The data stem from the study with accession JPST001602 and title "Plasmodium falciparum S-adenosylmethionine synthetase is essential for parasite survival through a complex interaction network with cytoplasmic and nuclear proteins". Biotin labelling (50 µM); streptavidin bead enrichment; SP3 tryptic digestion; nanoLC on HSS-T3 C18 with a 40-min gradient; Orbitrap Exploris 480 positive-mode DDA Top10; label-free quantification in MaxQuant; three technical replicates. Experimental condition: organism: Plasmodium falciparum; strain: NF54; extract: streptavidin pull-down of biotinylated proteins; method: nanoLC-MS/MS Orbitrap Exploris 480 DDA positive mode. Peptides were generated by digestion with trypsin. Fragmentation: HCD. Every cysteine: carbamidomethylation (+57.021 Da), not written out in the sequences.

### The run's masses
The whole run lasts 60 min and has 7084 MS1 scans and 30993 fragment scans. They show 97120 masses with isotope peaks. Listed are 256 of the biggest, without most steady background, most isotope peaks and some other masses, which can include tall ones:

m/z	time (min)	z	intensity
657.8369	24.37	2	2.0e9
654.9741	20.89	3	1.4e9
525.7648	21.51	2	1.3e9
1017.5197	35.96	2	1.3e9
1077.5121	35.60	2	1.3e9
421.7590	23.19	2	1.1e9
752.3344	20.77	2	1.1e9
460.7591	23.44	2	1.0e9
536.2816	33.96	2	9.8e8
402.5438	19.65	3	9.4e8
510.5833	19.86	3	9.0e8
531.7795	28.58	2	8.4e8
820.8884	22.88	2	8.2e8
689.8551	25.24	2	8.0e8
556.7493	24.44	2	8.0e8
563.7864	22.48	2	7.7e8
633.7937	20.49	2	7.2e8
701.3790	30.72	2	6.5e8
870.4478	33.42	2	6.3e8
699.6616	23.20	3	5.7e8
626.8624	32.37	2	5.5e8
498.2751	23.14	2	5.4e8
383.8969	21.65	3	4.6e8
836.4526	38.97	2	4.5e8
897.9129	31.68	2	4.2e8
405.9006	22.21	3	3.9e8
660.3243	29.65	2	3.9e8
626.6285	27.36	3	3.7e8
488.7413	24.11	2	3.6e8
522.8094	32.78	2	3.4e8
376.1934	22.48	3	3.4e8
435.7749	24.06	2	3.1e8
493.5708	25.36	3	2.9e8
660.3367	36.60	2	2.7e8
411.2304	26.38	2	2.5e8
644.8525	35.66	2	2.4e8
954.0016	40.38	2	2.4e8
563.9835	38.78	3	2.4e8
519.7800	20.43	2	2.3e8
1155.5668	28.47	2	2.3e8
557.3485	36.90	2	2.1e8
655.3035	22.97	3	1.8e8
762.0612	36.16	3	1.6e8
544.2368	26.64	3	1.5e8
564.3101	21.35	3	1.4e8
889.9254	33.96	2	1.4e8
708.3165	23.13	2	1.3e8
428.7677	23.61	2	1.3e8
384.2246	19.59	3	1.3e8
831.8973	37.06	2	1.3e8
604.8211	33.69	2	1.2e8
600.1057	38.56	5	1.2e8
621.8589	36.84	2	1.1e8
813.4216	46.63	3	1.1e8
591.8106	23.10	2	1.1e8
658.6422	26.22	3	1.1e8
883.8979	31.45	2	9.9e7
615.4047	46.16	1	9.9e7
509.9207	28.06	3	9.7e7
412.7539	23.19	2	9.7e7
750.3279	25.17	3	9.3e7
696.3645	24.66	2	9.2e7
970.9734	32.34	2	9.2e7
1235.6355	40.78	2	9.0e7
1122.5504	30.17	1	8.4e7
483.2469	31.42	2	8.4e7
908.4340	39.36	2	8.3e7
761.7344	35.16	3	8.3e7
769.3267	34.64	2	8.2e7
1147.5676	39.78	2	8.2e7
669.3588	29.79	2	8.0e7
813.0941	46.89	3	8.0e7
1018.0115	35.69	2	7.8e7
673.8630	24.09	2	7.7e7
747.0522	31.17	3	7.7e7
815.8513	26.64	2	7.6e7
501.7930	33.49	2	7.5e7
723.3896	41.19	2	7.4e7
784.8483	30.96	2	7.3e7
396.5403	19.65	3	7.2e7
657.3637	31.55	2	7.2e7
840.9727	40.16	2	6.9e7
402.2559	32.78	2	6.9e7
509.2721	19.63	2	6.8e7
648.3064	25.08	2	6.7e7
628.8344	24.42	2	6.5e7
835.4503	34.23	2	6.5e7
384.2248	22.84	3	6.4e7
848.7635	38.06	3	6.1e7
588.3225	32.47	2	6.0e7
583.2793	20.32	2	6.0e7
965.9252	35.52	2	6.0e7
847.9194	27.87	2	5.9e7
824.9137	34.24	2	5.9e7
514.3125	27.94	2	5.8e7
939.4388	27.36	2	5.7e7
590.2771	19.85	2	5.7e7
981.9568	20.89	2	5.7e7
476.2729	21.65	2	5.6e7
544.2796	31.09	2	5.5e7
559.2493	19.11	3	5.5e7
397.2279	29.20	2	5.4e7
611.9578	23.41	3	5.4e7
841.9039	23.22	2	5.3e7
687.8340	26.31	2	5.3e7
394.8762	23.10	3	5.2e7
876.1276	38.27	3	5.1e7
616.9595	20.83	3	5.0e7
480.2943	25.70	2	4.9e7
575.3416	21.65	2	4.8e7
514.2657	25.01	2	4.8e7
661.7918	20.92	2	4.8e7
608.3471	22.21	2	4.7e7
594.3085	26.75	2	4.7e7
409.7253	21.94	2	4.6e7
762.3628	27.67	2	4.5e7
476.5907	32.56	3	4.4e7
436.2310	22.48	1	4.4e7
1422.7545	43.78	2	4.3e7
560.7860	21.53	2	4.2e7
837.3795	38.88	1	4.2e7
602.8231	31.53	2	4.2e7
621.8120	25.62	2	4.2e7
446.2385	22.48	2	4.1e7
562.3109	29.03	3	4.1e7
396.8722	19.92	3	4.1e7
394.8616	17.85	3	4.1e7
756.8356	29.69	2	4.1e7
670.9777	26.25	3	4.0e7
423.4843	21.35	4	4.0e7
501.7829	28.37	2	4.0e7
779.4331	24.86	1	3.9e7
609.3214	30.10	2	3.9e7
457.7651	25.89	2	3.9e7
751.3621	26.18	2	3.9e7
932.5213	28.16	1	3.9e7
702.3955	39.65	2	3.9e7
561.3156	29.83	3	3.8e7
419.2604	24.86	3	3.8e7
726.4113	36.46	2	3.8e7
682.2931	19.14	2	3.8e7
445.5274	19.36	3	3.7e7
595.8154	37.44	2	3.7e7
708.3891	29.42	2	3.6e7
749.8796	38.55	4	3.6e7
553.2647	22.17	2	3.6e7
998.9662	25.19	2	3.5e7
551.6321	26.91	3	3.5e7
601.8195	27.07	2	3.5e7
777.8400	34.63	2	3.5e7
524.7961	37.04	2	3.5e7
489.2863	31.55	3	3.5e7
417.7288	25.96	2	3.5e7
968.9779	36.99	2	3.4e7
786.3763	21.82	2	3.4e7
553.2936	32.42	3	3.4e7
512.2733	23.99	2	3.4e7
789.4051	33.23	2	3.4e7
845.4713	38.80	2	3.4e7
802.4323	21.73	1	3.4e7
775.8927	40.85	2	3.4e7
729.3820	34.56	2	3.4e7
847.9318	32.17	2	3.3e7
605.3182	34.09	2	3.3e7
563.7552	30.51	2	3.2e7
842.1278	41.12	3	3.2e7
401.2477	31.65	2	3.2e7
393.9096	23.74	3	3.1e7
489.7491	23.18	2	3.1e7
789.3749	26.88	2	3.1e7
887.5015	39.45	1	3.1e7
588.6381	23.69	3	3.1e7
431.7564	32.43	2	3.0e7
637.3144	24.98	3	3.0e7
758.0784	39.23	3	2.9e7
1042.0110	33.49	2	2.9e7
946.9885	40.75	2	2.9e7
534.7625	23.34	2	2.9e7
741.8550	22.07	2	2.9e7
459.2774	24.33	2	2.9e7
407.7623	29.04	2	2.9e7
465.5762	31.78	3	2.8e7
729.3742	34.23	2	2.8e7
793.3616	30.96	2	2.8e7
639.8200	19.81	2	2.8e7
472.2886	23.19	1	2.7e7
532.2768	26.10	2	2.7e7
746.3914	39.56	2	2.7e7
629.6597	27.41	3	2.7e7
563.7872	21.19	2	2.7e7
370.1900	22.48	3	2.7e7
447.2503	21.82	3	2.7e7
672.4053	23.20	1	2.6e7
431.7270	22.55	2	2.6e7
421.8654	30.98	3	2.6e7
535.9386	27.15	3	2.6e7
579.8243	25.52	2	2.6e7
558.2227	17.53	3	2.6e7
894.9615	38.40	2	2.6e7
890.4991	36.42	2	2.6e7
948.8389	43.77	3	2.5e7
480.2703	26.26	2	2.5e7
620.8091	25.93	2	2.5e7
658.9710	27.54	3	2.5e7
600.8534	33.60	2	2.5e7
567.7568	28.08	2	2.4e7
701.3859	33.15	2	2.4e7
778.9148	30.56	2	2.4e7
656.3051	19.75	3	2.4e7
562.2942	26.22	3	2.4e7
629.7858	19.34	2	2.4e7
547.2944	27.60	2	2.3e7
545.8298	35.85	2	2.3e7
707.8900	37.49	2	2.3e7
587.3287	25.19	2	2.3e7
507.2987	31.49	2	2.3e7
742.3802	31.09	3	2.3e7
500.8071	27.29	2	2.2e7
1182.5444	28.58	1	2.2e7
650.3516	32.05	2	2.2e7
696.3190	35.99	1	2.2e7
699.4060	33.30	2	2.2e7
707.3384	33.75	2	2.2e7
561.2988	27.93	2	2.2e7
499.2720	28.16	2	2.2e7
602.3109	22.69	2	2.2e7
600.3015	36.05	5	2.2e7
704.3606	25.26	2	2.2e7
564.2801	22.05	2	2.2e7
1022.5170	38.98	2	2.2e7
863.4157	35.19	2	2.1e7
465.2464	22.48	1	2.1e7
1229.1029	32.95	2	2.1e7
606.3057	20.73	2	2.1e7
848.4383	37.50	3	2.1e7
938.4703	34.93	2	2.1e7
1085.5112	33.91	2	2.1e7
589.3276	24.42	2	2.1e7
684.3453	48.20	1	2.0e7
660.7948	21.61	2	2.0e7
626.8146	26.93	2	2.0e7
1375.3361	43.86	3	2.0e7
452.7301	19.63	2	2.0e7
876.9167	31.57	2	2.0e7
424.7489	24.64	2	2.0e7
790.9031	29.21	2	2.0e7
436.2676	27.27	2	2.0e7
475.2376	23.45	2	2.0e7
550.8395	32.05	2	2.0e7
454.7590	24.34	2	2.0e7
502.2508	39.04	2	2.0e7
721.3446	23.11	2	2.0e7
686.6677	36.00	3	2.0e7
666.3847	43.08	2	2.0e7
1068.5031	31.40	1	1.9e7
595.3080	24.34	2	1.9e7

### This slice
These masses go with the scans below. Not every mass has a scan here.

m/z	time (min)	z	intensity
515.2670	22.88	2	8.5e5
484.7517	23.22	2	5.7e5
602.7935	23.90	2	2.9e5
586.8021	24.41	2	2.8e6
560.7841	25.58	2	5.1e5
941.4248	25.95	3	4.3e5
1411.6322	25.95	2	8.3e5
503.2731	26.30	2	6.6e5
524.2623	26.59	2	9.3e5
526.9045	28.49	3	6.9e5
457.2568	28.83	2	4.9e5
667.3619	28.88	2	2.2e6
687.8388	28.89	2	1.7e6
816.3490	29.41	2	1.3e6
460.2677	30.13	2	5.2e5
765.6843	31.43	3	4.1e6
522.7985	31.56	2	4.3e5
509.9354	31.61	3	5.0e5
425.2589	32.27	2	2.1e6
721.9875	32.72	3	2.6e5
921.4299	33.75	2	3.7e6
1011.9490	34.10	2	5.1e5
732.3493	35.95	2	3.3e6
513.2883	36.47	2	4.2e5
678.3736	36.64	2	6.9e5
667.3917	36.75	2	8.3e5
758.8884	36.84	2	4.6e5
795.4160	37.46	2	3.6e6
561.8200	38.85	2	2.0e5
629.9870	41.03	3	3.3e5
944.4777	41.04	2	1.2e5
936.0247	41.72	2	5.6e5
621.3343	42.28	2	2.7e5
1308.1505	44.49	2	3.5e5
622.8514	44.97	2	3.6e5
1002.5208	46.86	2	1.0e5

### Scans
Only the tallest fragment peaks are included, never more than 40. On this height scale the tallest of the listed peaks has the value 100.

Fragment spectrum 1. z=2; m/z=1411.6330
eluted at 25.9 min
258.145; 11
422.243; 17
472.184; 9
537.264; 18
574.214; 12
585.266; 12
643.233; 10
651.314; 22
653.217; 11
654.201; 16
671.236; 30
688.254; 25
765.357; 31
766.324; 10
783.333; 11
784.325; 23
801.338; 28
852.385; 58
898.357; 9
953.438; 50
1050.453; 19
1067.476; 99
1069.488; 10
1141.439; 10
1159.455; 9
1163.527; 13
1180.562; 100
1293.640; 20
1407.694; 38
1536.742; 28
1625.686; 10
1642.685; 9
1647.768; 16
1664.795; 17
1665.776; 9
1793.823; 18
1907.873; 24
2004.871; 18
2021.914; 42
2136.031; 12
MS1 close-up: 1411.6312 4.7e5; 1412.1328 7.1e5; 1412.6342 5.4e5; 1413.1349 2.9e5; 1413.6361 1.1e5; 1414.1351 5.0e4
Peptide call: SEDQNNINNEQENILNTSNNDFQK - 0.99
Fragment ions:
258.145  y2-NH3
422.243  y3
537.264  y4
574.214  b5
651.314  y5
671.236  b6-NH3
688.254  b6
765.357  y6
783.333  b7-H2O
784.325  b7-NH3
801.338  b7
852.385  y7
898.357  b8-NH3
953.438  y8
1050.453  y9-NH3
1067.476  y9
1141.439  b10-NH3
1163.527  y10-NH3
1180.562  y10
1293.640  y11
1407.694  y12
1536.742  y13
1625.686  b14-NH3
1642.685  b14
1647.768  y14-NH3
1664.795  y14
1793.823  y15
1907.873  y16
2004.871  y17-NH3
2021.914  y17

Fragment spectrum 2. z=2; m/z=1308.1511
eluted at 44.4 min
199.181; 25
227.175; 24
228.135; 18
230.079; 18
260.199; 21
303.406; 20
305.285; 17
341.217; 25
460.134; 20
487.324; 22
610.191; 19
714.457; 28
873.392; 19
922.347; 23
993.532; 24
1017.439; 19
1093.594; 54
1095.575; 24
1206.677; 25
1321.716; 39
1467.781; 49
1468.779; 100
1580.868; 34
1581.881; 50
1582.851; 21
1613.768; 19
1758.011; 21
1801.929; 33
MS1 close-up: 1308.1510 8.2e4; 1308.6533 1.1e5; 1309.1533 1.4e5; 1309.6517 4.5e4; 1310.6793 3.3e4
Peptide call: IINDDDEGYIFNITYDNLNILK - 0.90
Fragment ions:
199.181  a2
227.175  b2
260.199  y2
341.217  b3
460.134  int(NDDD)
487.324  y4
714.457  y6
1093.594  y9
1206.677  y10
1467.781  y12
1580.868  y13
1581.881  y13 iso1

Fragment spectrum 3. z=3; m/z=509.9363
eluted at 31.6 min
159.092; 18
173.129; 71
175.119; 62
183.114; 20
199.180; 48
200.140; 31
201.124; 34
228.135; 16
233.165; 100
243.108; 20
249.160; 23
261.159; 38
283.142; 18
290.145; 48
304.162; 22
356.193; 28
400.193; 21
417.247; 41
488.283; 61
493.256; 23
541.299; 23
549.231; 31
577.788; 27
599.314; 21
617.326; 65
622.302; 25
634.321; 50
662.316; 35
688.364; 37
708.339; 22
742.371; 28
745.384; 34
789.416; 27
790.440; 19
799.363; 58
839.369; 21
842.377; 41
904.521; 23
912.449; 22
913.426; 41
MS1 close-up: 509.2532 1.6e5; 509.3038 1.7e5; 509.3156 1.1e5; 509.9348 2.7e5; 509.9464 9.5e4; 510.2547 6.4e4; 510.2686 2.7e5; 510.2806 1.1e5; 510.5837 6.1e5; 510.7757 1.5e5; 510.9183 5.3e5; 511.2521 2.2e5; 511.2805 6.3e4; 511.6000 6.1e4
Peptide call: FLLNQLHISGDDR - 0.99
Fragment ions:
173.129  int(IS-CO)
175.119  y1
183.114  int(IS-H2O)
200.140  int(LN-CO)
201.124  int(IS)
228.135  int(LN)
233.165  a2
243.108  int(NQ)
261.159  b2
290.145  y2
356.193  int(LNQ)
400.193  y7++
488.283  b4
549.231  y5
577.788  y10++
599.314  b5-NH3
634.321  y11++
662.316  y6
799.363  y7
912.449  y8

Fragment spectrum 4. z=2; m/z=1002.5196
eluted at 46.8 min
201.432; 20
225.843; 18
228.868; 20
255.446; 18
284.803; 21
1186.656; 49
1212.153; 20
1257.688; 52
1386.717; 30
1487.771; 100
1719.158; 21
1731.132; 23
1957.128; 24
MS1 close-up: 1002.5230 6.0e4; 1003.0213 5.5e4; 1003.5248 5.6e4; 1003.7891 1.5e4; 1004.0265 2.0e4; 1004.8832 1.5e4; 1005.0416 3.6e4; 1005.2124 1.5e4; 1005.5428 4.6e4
Peptide call: TTNSITEASYSFLTSLIR - 0.60
Fragment ions:
1186.656  y10
1257.688  y11
1386.717  y12
1487.771  y13

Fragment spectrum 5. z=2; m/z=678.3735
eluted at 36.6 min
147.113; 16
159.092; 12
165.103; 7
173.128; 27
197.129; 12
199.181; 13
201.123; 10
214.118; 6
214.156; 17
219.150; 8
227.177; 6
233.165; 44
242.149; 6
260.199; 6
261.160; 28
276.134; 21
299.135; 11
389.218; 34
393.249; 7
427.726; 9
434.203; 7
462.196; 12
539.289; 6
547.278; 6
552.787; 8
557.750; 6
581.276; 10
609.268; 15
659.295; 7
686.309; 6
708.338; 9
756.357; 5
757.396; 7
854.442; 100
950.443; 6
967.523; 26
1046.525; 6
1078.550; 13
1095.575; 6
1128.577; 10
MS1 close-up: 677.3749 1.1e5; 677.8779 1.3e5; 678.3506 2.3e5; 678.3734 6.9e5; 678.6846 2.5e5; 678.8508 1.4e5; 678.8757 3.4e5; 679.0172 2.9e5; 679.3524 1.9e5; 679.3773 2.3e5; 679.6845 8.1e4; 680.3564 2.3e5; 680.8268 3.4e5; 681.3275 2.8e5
Peptide call: IFQLPSNYFVK - 0.99
Fragment ions:
147.113  y1
214.156  int(QL-CO)
233.165  a2
242.149  int(QL)
261.160  b2
276.134  int(FQ)
299.135  int(PSN)
389.218  b3
393.249  y3
427.726  y7++
462.196  int(PSNY)
539.289  y4-NH3
609.268  int(PSNYF)
708.338  int(PSNYFV)
757.396  y6
854.442  y7
967.523  y8
1078.550  y9-NH3
1095.575  y9

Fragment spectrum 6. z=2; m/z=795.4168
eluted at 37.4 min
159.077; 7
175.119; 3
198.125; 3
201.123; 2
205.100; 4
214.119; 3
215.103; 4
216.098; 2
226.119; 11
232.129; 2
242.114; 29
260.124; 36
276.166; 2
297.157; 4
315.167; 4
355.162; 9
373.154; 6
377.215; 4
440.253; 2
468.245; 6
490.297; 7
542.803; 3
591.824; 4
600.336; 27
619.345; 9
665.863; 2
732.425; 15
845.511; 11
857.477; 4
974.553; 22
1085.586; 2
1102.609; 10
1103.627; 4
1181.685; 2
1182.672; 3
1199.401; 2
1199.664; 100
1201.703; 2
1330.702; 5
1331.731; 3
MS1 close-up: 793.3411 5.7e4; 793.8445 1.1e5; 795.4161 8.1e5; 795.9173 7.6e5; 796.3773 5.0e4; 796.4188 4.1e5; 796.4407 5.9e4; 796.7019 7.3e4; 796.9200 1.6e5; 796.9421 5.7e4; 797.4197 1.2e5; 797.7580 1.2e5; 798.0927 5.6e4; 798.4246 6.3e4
Peptide call: SATMPQEILELTTR - 0.99
Fragment ions:
159.077  b2
175.119  y1
198.125  int(PQ-CO)
226.119  int(PQ)
232.129  a3
242.114  b3-H2O
260.124  b3
276.166  y2
355.162  int(PQE)
373.154  b4-H2O
377.215  y3
468.245  int(PQEI)
490.297  y4
542.803  y9-H2O++
591.824  y10-NH3++
600.336  y10++
619.345  y5
665.863  y11++
732.425  y6
845.511  y7
974.553  y8
1085.586  y9-NH3
1102.609  y9
1199.664  y10
1330.702  y11

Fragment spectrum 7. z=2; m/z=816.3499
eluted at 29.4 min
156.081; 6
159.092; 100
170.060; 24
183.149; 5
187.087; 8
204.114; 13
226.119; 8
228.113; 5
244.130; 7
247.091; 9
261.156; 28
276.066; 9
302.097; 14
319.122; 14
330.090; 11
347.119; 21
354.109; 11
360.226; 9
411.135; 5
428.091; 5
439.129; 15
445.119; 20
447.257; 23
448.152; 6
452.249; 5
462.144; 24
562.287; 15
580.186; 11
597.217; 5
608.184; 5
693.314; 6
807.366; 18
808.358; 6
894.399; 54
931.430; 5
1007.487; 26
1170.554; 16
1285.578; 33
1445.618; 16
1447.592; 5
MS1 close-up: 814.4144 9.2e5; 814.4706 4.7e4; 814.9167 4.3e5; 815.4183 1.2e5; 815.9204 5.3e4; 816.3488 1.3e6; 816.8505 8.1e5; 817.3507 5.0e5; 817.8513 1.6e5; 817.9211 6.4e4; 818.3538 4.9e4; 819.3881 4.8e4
Peptide call: WCDYLSNMDSVNK - 0.99
Fragment ions:
159.092  imm. W
244.130  y2-NH3
261.156  y2
276.066  int(CD)
319.122  a2
347.119  b2
360.226  y3
439.129  int(CDY)
447.257  y4
448.152  int(SNMD)
462.144  b3
562.287  y5
693.314  y6
807.366  y7
894.399  y8
1007.487  y9
1170.554  y10
1285.578  y11
1445.618  y12

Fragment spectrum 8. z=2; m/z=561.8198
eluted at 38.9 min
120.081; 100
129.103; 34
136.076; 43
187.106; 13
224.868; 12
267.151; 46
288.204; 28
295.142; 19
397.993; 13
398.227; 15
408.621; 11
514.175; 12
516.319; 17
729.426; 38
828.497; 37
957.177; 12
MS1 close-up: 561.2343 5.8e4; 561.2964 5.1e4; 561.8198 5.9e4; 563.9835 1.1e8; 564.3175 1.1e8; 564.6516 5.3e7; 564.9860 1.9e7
Peptide call: FFVNVIDLR - 0.90
Fragment ions:
120.081  imm. F
267.151  a2
288.204  y2
295.142  b2
516.319  y4
729.426  y6
828.497  y7

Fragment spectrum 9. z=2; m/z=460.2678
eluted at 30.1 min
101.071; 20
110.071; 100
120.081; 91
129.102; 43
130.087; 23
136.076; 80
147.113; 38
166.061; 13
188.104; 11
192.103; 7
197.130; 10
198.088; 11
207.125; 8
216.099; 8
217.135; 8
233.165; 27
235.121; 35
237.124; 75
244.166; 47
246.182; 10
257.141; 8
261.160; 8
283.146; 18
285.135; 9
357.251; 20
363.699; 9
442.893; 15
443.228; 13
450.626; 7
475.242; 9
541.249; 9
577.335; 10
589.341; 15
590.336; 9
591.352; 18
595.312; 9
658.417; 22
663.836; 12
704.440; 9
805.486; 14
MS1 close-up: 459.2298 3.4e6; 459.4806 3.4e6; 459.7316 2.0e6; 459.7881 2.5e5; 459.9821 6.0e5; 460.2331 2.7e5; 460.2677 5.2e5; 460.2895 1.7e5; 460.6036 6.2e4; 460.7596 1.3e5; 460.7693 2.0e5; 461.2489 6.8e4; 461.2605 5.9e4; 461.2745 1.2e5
Peptide call: NTIFSIPK - 0.99
Fragment ions:
120.081  imm. F
129.102  y1-H2O
130.087  y1-NH3
147.113  y1
188.104  a2
198.088  b2-H2O
216.099  b2
244.166  y2
357.251  y3
591.352  y5
704.440  y6
805.486  y7

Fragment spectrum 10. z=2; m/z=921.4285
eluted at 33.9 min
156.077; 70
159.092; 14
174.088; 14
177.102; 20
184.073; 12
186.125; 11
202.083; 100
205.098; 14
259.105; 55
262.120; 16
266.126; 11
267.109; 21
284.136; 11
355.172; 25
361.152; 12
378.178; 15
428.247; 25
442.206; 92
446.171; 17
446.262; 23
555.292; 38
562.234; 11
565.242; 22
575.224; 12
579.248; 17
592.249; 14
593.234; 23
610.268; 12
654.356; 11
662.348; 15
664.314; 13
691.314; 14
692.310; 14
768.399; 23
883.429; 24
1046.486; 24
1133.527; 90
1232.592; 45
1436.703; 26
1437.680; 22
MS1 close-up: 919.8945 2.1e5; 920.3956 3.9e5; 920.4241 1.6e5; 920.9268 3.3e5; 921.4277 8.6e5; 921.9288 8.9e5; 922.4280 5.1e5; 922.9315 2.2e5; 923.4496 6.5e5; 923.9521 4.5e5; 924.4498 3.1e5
Peptide call: NSGFGFVSYDNVISAQH - 0.99
Fragment ions:
156.077  y1
174.088  a2
177.102  int(GF-CO)
184.073  b2-H2O
202.083  b2
205.098  int(GF)
259.105  b3
262.120  int(GFG)
266.126  y2-H2O
267.109  y2-NH3
284.136  y2
355.172  y3
442.206  y4
446.171  b5-NH3
555.292  y5
592.249  b6-H2O
593.234  b6-NH3
610.268  b6
654.356  y6
691.314  b7-H2O
692.310  b7-NH3
768.399  y7
883.429  y8
1046.486  y9
1133.527  y10
1232.592  y11
1436.703  y13

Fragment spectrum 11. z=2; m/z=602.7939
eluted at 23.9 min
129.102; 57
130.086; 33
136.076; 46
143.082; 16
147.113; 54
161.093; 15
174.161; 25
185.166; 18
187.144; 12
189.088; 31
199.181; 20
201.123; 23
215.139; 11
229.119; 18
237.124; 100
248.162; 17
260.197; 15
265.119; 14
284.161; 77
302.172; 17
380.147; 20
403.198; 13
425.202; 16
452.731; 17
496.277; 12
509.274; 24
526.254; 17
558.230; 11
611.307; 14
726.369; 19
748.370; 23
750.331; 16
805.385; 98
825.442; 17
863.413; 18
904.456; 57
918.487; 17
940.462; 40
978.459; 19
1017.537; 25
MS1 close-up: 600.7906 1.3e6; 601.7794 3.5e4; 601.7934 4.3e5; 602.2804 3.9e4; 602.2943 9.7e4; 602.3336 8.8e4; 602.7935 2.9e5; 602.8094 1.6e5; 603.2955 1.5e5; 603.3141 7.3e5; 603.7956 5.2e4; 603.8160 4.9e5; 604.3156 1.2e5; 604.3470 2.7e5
Peptide call: TYDVSITYDK - 0.99
Fragment ions:
129.102  y1-H2O
130.086  y1-NH3
136.076  imm. Y
147.113  y1
237.124  a2
265.119  b2
284.161  int(SIT-H2O)
302.172  int(SIT)
380.147  b3
425.202  y3
526.254  y4
726.369  y6
825.442  y7
940.462  y8

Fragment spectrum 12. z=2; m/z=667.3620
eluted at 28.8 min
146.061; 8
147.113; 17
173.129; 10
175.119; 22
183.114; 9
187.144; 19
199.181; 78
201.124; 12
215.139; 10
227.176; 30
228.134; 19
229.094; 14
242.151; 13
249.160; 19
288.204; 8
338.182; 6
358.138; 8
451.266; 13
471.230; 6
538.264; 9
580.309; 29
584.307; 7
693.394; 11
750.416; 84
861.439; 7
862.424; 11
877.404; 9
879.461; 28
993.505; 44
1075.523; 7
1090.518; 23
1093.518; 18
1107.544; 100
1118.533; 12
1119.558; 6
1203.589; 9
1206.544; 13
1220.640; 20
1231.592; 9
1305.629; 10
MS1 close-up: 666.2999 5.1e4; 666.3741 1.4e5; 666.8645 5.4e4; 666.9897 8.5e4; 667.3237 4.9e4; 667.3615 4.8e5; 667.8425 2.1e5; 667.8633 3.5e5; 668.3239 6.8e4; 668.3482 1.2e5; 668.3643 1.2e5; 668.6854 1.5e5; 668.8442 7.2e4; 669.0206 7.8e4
Peptide call: ILNNEGIEYLR - 0.99
Fragment ions:
175.119  y1
199.181  a2
227.176  b2
228.134  int(LN)
229.094  int(NN)
288.204  y2
358.138  int(NNE)
451.266  y3
580.309  y4
584.307  b5
693.394  y5
750.416  y6
861.439  y7-H2O
862.424  y7-NH3
879.461  y7
993.505  y8
1090.518  y9-NH3
1107.544  y9
1203.589  y10-NH3
1220.640  y10

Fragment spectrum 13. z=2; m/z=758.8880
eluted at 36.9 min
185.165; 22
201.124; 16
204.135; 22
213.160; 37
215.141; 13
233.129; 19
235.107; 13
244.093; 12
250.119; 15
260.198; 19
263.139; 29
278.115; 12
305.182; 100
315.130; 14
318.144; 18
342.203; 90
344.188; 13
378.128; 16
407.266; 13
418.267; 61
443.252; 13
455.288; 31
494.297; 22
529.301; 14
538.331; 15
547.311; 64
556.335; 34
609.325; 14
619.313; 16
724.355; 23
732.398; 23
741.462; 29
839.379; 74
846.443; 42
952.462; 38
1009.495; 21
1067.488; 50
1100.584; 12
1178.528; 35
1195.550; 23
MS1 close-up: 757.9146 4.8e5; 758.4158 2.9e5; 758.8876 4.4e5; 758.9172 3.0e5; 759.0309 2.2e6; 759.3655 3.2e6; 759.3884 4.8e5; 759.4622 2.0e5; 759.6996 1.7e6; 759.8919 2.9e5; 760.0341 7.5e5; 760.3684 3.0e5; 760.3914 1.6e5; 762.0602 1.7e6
Peptide call: none found

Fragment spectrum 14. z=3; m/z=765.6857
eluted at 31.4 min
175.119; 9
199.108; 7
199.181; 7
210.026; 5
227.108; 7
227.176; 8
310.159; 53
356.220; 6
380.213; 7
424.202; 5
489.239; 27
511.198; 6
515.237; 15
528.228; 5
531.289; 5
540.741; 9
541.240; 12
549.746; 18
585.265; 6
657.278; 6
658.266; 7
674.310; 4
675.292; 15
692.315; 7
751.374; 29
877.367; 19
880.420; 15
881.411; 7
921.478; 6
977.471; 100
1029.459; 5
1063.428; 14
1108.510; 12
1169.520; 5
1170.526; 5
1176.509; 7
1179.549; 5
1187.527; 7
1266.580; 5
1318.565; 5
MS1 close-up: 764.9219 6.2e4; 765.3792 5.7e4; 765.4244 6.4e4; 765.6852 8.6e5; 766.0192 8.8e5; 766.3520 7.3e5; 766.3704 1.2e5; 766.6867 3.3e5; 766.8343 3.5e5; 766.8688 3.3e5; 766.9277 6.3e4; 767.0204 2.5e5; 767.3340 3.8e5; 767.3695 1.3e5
Peptide call: QHDFFK(bio)SAMPEGYVQER - 0.90
Fragment ions:
175.119  y1
489.239  y8++
511.198  b4-NH3
515.237  b6++
528.228  b4
531.289  y4
549.746  b7-H2O++
585.265  b8-H2O++
657.278  b5-H2O
658.266  b5-NH3
675.292  b5
751.374  y6
880.420  y7
977.471  y8
1029.459  b6
1108.510  y9
1169.520  b8-H2O
1170.526  b8-H2O iso1
1179.549  y10
1187.527  b8
1266.580  y11
1318.565  b9

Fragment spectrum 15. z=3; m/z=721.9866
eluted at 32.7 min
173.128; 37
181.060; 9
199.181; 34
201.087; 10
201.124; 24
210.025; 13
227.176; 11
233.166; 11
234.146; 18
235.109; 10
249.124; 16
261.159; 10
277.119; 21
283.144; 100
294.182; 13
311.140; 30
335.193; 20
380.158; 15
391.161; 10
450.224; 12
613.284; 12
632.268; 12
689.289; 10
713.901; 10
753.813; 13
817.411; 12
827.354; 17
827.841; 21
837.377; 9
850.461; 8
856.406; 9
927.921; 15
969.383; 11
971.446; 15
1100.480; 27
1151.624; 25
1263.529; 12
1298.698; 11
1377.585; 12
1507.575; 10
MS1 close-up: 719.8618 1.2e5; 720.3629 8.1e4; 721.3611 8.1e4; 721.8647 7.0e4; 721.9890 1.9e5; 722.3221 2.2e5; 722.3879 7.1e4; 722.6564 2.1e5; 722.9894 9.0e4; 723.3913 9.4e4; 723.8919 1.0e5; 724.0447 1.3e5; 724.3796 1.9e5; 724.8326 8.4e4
Peptide call: YFSLFENYEDDKYDTSK - 0.99
Fragment ions:
173.128  int(SL-CO)
201.124  int(SL)
233.166  int(LF-CO)
234.146  y2
235.109  int(FS)
249.124  int(FE-CO)
261.159  int(LF)
277.119  int(FE)
283.144  a2
311.140  b2
335.193  y3
380.158  b3-H2O
391.161  int(FEN)
450.224  y4
613.284  y5
632.268  y10++
689.289  y11++
753.813  y12++
827.354  y13++
856.406  y7
971.446  y8
1100.480  y9
1263.529  y10
1377.585  y11

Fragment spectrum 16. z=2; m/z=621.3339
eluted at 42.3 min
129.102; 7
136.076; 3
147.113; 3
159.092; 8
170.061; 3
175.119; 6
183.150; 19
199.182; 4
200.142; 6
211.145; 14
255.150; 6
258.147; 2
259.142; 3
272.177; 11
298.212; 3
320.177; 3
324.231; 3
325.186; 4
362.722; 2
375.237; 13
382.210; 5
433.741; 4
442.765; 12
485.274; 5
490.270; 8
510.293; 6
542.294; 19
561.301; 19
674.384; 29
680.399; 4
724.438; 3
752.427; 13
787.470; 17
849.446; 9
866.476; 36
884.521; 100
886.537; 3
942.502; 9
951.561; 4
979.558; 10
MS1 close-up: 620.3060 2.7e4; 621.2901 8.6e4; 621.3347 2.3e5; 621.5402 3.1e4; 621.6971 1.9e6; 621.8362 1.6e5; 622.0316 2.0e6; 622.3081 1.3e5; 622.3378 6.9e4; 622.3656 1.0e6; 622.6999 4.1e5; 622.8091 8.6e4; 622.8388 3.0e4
Peptide call: WLFDGLSYLK - 0.80
Fragment ions:
129.102  y1-H2O
136.076  imm. Y
147.113  y1
159.092  imm. W
272.177  a2
510.293  y4
680.399  y6
942.502  y8
Likely co-fragmented peptide: KEGGLGPLNIPLLADVTR/3 at m/z 621.70, with y1 175.119, b2 258.147, y3 375.237, b5 485.274, b6 542.294, y5 561.301, y6 674.384, b8 752.427, y7 787.470, b9 866.476, y8 884.521, b10 979.558

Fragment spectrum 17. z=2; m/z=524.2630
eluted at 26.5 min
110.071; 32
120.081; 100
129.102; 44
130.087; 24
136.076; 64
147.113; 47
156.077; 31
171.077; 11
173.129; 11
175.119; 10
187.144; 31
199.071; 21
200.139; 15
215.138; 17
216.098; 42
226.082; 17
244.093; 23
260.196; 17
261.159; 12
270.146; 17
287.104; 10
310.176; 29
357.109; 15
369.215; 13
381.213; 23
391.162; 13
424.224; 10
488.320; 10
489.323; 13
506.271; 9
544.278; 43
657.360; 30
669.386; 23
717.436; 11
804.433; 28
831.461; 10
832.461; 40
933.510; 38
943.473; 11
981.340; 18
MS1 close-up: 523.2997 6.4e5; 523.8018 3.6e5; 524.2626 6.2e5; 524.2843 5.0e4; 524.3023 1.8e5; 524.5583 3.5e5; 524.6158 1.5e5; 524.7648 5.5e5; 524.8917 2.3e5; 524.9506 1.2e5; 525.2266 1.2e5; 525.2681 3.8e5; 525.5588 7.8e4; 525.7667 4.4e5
Peptide call: NEFLYAYK - 0.99
Fragment ions:
120.081  imm. F
129.102  y1-H2O
130.087  y1-NH3
136.076  imm. Y
147.113  y1
216.098  a2
226.082  b2-H2O
244.093  b2
261.159  int(FL)
310.176  y2
381.213  y3
391.162  b3
424.224  int(FLY)
544.278  y4
657.360  y5
804.433  y6

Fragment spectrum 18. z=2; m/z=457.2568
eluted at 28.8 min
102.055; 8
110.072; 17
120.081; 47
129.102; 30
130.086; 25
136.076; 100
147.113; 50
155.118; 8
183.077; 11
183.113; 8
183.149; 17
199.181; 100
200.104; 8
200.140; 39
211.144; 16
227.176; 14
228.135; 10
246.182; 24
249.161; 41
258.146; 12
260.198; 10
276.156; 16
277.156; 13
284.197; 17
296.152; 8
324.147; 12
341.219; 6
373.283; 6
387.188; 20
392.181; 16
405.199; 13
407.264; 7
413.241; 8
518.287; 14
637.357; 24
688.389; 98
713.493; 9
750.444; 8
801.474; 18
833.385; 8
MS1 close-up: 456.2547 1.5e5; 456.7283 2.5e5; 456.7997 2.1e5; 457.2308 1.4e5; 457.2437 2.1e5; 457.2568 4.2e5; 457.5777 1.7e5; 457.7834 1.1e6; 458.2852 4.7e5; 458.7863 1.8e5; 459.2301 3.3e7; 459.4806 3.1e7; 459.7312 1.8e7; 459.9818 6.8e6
Peptide call: YIYLDVK - 0.95
Fragment ions:
129.102  y1-H2O
130.086  y1-NH3
136.076  imm. Y
147.113  y1
246.182  y2
249.161  a2
277.156  b2
392.181  int(YLD)
637.357  y5
750.444  y6

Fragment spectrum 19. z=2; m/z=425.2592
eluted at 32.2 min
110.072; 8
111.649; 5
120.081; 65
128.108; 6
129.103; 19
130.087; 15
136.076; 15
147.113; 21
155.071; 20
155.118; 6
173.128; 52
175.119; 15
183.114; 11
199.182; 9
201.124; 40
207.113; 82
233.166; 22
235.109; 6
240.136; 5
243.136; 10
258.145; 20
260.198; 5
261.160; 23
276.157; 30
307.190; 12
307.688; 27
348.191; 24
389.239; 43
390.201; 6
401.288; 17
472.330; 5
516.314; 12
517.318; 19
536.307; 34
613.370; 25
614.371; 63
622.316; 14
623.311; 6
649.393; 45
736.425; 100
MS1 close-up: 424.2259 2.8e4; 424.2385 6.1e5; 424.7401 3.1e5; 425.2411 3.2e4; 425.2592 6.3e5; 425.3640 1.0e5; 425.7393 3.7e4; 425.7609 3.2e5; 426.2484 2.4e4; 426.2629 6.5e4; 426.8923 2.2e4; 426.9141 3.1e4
Peptide call: LSLFLEK - 0.95
Fragment ions:
120.081  imm. F
129.103  y1-H2O
130.087  y1-NH3
147.113  y1
173.128  a2
183.114  b2-H2O
201.124  b2
233.166  int(LF-CO)
243.136  int(LE)
258.145  y2-H2O
261.160  int(LF)
276.157  y2
348.191  int(SLF)
389.239  y3
390.201  int(FLE)
536.307  y4
649.393  y5
736.425  y6

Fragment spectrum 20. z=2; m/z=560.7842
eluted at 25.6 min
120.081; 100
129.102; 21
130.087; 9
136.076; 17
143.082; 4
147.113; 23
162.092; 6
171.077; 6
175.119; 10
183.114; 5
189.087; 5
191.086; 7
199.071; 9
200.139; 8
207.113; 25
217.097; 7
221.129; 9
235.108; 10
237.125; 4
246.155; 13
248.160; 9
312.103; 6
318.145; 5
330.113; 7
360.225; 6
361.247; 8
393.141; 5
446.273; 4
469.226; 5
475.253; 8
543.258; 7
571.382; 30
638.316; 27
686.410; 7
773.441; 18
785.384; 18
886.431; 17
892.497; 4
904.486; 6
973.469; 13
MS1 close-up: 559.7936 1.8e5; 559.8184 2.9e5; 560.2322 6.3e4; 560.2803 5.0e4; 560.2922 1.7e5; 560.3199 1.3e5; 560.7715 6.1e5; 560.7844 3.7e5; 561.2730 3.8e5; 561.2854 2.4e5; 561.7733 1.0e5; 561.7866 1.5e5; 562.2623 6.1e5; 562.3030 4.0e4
Peptide call: ESMSDPLLTK - 0.99
Fragment ions:
129.102  y1-H2O
130.087  y1-NH3
147.113  y1
189.087  a2
199.071  b2-H2O
248.160  y2
330.113  b3-H2O
361.247  y3
571.382  y5
686.410  y6
773.441  y7
904.486  y8
Likely co-fragmented peptide: FSTFYDNVK/2 at m/z 560.77, with b2 235.108, y3 360.225, y4 475.253, y5 638.316, y6 785.384, y7 886.431, y8 973.469

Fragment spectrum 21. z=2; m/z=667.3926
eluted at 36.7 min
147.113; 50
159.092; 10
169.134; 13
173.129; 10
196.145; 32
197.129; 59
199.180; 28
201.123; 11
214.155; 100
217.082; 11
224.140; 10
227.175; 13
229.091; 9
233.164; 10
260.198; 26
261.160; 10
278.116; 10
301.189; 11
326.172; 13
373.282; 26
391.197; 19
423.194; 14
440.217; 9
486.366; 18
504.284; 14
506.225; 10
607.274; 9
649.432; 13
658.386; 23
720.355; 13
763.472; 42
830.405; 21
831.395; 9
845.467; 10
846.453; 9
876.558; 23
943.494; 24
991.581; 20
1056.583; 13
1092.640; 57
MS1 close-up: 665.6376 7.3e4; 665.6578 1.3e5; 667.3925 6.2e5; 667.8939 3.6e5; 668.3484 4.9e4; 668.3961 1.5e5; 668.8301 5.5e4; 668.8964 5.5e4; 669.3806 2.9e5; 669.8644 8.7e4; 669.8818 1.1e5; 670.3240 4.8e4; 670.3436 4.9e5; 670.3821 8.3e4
Peptide call: QITDINYLLLK - 0.99
Fragment ions:
147.113  y1
199.180  int(LL-CO)
214.155  a2
217.082  int(TD)
224.140  b2-H2O
227.175  int(LL)
260.198  y2
278.116  int(NY)
326.172  b3-NH3
373.282  y3
391.197  int(INY)
440.217  b4-H2O
486.366  y4
504.284  int(INYL)
506.225  int(DINY)
649.432  y5
658.386  precursor-H2O++
763.472  y6
830.405  b7-H2O
831.395  b7-NH3
876.558  y7
943.494  b8-H2O
991.581  y8
1056.583  b9-H2O
1092.640  y9

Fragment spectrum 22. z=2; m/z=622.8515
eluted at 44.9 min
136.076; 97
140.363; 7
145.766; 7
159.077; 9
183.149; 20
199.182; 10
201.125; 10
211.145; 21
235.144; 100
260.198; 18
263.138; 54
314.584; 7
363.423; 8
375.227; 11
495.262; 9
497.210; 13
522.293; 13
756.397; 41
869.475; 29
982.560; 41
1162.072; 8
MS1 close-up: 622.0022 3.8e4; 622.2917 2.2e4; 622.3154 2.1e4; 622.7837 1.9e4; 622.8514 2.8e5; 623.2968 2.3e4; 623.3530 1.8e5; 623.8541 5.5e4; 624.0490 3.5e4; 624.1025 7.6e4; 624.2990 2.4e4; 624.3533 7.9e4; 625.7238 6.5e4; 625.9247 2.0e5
Peptide call: YVILSFFDLK - 0.99
Fragment ions:
136.076  imm. Y
201.125  int(LS)
235.144  a2
260.198  y2
263.138  b2
375.227  y3
495.262  int(LSFF)
522.293  y4
756.397  y6
869.475  y7
982.560  y8

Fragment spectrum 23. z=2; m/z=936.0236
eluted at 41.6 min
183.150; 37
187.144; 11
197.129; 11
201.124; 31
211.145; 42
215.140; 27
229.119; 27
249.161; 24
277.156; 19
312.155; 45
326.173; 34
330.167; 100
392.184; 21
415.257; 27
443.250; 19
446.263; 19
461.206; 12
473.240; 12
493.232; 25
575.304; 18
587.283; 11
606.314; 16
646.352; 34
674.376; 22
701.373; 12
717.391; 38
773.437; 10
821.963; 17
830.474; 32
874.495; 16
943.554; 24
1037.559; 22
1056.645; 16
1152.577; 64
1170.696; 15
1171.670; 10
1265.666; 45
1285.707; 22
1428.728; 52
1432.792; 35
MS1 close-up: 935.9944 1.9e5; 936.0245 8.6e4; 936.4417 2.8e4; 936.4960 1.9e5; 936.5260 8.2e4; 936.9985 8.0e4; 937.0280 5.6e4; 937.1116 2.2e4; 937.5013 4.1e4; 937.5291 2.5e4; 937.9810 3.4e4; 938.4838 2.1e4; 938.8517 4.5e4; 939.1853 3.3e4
Peptide call: IDPLFNN(deam)IIIAGINSQK - 0.70; else IDPLFN(deam)NIIIAGINSQK - 0.30
The site of the modification is ambiguous.
Fragment ions (first sequence):
201.124  a2
229.119  b2
326.173  b3
473.240  int(DPLF)
587.283  int(PLFNN(deam))
646.352  y6
717.391  y7
773.437  y14++
821.963  y15++
830.474  y8
943.554  y9
1056.645  y10
1171.670  y11
1285.707  y12
1432.792  y13

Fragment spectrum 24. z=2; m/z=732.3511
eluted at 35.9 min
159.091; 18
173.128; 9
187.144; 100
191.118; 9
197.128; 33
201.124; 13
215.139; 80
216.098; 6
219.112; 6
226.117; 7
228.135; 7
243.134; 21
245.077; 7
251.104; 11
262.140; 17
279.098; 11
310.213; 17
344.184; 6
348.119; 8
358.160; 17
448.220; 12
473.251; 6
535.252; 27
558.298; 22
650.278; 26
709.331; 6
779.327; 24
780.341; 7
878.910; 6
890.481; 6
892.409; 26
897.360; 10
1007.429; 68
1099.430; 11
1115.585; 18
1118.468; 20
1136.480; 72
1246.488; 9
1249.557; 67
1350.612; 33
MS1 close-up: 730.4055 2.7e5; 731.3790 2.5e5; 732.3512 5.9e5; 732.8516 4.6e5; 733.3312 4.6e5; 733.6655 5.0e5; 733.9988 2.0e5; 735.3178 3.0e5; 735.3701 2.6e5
Peptide call: ITLEDLEDSWDK - 0.99
Fragment ions:
159.091  imm. W
187.144  a2
197.128  b2-H2O
215.139  b2
243.134  int(LE)
245.077  int(ED)
262.140  y2
310.213  b3-H2O
344.184  int(TLE)
358.160  int(LED)
448.220  y3
535.252  y4
650.278  y5
779.327  y6
892.409  y7
1007.429  y8
1118.468  y9-H2O
1136.480  y9
1249.557  y10
1350.612  y11

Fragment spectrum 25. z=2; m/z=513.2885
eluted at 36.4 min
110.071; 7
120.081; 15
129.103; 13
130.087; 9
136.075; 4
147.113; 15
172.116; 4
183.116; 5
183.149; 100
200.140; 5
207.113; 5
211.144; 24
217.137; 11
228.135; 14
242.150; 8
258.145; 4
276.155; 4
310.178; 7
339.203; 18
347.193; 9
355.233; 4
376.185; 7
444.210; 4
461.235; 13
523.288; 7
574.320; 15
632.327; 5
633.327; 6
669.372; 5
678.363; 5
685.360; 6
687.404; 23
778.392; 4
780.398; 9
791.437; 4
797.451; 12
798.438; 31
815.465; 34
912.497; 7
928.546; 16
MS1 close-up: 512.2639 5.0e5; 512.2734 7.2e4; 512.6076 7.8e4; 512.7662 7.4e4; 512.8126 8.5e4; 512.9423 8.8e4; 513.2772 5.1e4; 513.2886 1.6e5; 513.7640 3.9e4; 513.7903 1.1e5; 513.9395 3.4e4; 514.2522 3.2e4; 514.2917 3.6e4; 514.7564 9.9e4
Peptide call: INIFDIYK - 0.90; else LNIFDIYK - 0.05
I/L variants: identical fragment masses.
Fragment ions (first sequence):
120.081  imm. F
129.103  y1-H2O
130.087  y1-NH3
136.075  imm. Y
147.113  y1
200.140  a2
228.135  b2
310.178  y2
685.360  y5
798.438  y6

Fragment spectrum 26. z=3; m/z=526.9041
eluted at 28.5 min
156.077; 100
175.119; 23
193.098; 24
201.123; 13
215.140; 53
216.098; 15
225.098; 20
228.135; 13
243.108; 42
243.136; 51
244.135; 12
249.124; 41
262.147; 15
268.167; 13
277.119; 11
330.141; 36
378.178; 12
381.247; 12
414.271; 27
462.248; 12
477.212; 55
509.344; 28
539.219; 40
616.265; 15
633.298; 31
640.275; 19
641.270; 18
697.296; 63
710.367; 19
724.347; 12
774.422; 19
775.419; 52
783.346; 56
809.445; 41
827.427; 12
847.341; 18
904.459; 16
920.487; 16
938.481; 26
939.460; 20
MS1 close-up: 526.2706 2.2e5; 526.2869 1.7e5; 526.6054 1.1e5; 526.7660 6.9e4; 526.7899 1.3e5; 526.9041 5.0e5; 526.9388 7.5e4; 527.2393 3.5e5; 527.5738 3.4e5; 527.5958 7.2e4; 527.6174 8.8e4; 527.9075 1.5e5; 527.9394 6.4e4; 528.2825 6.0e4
Peptide call: GENHTPFVGYFSSH - 0.99
Fragment ions:
156.077  y1
225.098  y2-H2O
243.108  y2
330.141  y3
477.212  y4
539.219  b5
640.275  y5
697.296  y6
783.346  b7

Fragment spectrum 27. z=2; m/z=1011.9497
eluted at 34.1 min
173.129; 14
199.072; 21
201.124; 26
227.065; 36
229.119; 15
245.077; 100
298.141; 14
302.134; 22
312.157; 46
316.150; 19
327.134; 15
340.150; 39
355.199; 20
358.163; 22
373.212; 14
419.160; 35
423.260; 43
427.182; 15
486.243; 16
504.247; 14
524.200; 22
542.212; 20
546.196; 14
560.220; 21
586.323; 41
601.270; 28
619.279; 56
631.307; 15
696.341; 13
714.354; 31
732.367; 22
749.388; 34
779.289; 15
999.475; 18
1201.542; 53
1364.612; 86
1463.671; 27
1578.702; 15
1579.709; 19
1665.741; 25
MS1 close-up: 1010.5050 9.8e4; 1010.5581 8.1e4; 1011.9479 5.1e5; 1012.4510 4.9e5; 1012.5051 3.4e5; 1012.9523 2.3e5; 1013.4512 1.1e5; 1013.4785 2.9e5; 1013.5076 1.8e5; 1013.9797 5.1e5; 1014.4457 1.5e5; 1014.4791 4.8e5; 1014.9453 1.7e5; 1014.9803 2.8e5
Peptide call: EDISDVYSDSYYYYLK - 0.99
Fragment ions:
173.129  int(IS-CO)
201.124  int(IS)
227.065  b2-H2O
229.119  int(DI)
245.077  b2
298.141  int(DIS-H2O)
302.134  int(SDV)
316.150  int(DIS)
327.134  int(YY)
340.150  b3-H2O
358.163  b3
423.260  y3
427.182  b4-H2O
542.212  b5-H2O
560.220  b5
586.323  y4
601.270  y9++
732.367  y5-NH3
749.388  y5
999.475  y7
1201.542  y9
1364.612  y10
1463.671  y11
1578.702  y12
1579.709  y12 iso1
1665.741  y13

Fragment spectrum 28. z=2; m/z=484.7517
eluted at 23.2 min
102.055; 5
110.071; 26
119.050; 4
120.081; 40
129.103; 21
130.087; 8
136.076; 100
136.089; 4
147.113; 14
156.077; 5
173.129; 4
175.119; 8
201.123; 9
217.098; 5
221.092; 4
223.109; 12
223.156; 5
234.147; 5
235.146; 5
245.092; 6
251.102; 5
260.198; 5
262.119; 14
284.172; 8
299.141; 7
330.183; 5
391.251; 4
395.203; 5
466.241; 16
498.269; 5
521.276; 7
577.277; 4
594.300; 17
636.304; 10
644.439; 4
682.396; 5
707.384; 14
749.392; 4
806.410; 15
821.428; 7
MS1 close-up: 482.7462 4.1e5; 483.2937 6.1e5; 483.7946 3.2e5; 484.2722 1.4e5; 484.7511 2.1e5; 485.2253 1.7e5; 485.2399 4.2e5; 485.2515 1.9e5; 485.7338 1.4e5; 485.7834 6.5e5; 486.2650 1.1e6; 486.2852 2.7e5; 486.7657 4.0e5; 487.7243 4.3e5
Peptide call: FNIQAGYR - 0.99
Fragment ions:
120.081  imm. F
136.076  imm. Y
175.119  y1
245.092  b2-NH3
262.119  b2
395.203  y3
466.241  y4
577.277  y5-NH3
594.300  y5
707.384  y6
821.428  y7
Likely co-fragmented peptide: YGIDTCLK/2 at m/z 485.24, with y1 147.113, b2 221.092, y2 260.198, y4 521.276, y5 636.304, y6 749.392, y7 806.410

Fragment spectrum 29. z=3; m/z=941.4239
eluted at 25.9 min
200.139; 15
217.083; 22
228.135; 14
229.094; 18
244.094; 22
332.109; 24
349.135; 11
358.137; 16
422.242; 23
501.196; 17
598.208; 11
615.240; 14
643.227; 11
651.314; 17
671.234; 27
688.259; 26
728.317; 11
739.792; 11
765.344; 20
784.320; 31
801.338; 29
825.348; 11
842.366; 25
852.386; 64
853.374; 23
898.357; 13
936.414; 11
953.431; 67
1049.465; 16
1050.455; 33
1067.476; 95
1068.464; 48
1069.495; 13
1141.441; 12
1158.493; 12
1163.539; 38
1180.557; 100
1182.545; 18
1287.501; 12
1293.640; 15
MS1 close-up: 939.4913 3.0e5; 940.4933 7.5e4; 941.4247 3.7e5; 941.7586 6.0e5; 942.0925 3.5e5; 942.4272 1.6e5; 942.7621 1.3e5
The same neutral mass as scan 1, in a different charge state and at about the same time. Shared peaks include that scan's y3, y5, y6, y7, y8, y9, y10 and y11.
Peptide call: SEDQNNINNEQENILNTSNNDFQK - 0.99
Fragment ions:
200.139  int(NI-CO)
217.083  b2
228.135  int(NI)
229.094  int(NN)
244.094  int(DQ)
332.109  b3
358.137  int(DQN)
422.242  y3
501.196  int(NEQE)
651.314  y5
671.234  b6-NH3
688.259  b6
765.344  y6
784.320  b7-NH3
801.338  b7
852.386  y7
898.357  b8-NH3
936.414  y8-NH3
953.431  y8
1049.465  y9-H2O
1050.455  y9-NH3
1067.476  y9
1141.441  b10-NH3
1163.539  y10-NH3
1180.557  y10
1293.640  y11

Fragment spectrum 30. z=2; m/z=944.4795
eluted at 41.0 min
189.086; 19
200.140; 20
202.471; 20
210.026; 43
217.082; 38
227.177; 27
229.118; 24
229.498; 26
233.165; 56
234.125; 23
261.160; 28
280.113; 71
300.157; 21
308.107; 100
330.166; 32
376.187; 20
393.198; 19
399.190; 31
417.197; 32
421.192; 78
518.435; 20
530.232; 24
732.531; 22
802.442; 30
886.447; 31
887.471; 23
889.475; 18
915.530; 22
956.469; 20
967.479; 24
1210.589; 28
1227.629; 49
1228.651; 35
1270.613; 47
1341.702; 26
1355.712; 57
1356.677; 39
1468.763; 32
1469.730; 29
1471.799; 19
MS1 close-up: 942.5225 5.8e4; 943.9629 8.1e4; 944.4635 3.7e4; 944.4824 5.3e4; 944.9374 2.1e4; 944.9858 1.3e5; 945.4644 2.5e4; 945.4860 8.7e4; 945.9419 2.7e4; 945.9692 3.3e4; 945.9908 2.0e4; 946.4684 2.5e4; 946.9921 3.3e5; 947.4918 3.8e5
Peptide call: DTLSMLNNIFNINHNK - 0.90
Fragment ions:
189.086  a2
217.082  b2
261.160  y2
330.166  b3
399.190  b4-H2O
417.197  b4
530.232  b5-H2O
886.447  y7
1210.589  y10-NH3
1227.629  y10

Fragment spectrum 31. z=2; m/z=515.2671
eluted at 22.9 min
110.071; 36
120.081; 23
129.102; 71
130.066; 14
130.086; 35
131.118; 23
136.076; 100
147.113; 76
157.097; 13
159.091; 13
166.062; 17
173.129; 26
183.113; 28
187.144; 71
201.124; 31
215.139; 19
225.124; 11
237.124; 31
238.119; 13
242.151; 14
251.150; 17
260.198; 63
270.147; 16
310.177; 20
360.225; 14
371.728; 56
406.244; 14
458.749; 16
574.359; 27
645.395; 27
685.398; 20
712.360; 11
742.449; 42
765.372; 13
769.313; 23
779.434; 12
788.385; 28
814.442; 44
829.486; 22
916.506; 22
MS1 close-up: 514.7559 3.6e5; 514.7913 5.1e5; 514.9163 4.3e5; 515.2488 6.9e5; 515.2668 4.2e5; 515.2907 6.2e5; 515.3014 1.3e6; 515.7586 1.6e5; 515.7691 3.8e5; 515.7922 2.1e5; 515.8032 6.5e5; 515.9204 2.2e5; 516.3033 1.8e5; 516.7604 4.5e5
Peptide call: LQSYYDIK - 0.90
Fragment ions:
129.102  y1-H2O
130.086  y1-NH3
136.076  imm. Y
147.113  y1
225.124  b2-NH3
242.151  b2
260.198  y2
788.385  y6

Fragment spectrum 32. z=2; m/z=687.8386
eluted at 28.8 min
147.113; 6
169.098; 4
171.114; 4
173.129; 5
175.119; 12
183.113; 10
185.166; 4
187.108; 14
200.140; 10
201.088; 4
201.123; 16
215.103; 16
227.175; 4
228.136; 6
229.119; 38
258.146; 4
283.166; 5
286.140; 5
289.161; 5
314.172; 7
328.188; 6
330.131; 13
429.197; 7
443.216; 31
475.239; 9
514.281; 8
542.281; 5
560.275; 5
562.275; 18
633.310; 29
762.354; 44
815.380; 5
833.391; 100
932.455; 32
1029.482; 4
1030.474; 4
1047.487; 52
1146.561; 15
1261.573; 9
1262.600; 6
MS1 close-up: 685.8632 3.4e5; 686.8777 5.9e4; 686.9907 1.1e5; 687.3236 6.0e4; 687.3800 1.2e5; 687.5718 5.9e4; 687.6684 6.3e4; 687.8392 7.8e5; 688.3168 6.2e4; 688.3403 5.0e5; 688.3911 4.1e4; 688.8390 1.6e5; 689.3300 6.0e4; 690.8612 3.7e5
Peptide call: LDVDVAEASWNR - 0.99
Fragment ions:
171.114  int(VA)
175.119  y1
187.108  int(DV-CO)
201.088  int(AE)
201.123  a2
215.103  int(DV)
229.119  b2
286.140  int(DVA)
289.161  y2
314.172  int(VDV)
328.188  b3
330.131  int(DVD)
429.197  int(DVDV)
443.216  b4
475.239  y3
542.281  b5
562.275  y4
633.310  y5
762.354  y6
815.380  y7-H2O
833.391  y7
932.455  y8
1029.482  y9-H2O
1030.474  y9-NH3
1047.487  y9
1146.561  y10
1261.573  y11

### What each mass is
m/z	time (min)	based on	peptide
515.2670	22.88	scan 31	LQSYYDIK
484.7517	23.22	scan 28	FNIQAGYR
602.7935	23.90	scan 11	TYDVSITYDK
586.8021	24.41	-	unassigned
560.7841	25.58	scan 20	ESMSDPLLTK
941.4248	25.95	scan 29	SEDQNNINNEQENILNTSNNDFQK
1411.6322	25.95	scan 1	SEDQNNINNEQENILNTSNNDFQK
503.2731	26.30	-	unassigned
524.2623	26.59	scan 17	NEFLYAYK
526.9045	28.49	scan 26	GENHTPFVGYFSSH
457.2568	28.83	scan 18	YIYLDVK
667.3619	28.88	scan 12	ILNNEGIEYLR
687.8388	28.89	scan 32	LDVDVAEASWNR
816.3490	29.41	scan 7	WCDYLSNMDSVNK
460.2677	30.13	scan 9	NTIFSIPK
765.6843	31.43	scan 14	QHDFFK(bio)SAMPEGYVQER
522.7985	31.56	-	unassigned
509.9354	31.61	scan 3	FLLNQLHISGDDR
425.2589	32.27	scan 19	LSLFLEK
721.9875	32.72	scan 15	YFSLFENYEDDKYDTSK
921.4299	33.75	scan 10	NSGFGFVSYDNVISAQH
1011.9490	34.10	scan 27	EDISDVYSDSYYYYLK
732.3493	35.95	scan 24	ITLEDLEDSWDK
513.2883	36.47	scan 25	INIFDIYK
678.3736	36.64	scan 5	IFQLPSNYFVK
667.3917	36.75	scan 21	QITDINYLLLK
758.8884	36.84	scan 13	unassigned
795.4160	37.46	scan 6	SATMPQEILELTTR
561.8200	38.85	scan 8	FFVNVIDLR
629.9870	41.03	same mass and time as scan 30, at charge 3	DTLSMLNNIFNINHNK
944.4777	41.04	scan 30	DTLSMLNNIFNINHNK
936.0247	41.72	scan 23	IDPLFNN(deam)IIIAGINSQK (site uncertain)
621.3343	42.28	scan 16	WLFDGLSYLK (uncertain)
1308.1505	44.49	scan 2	IINDDDEGYIFNITYDNLNILK
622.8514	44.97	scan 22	YVILSFFDLK
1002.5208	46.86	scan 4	TTNSITEASYSFLTSLIR (uncertain)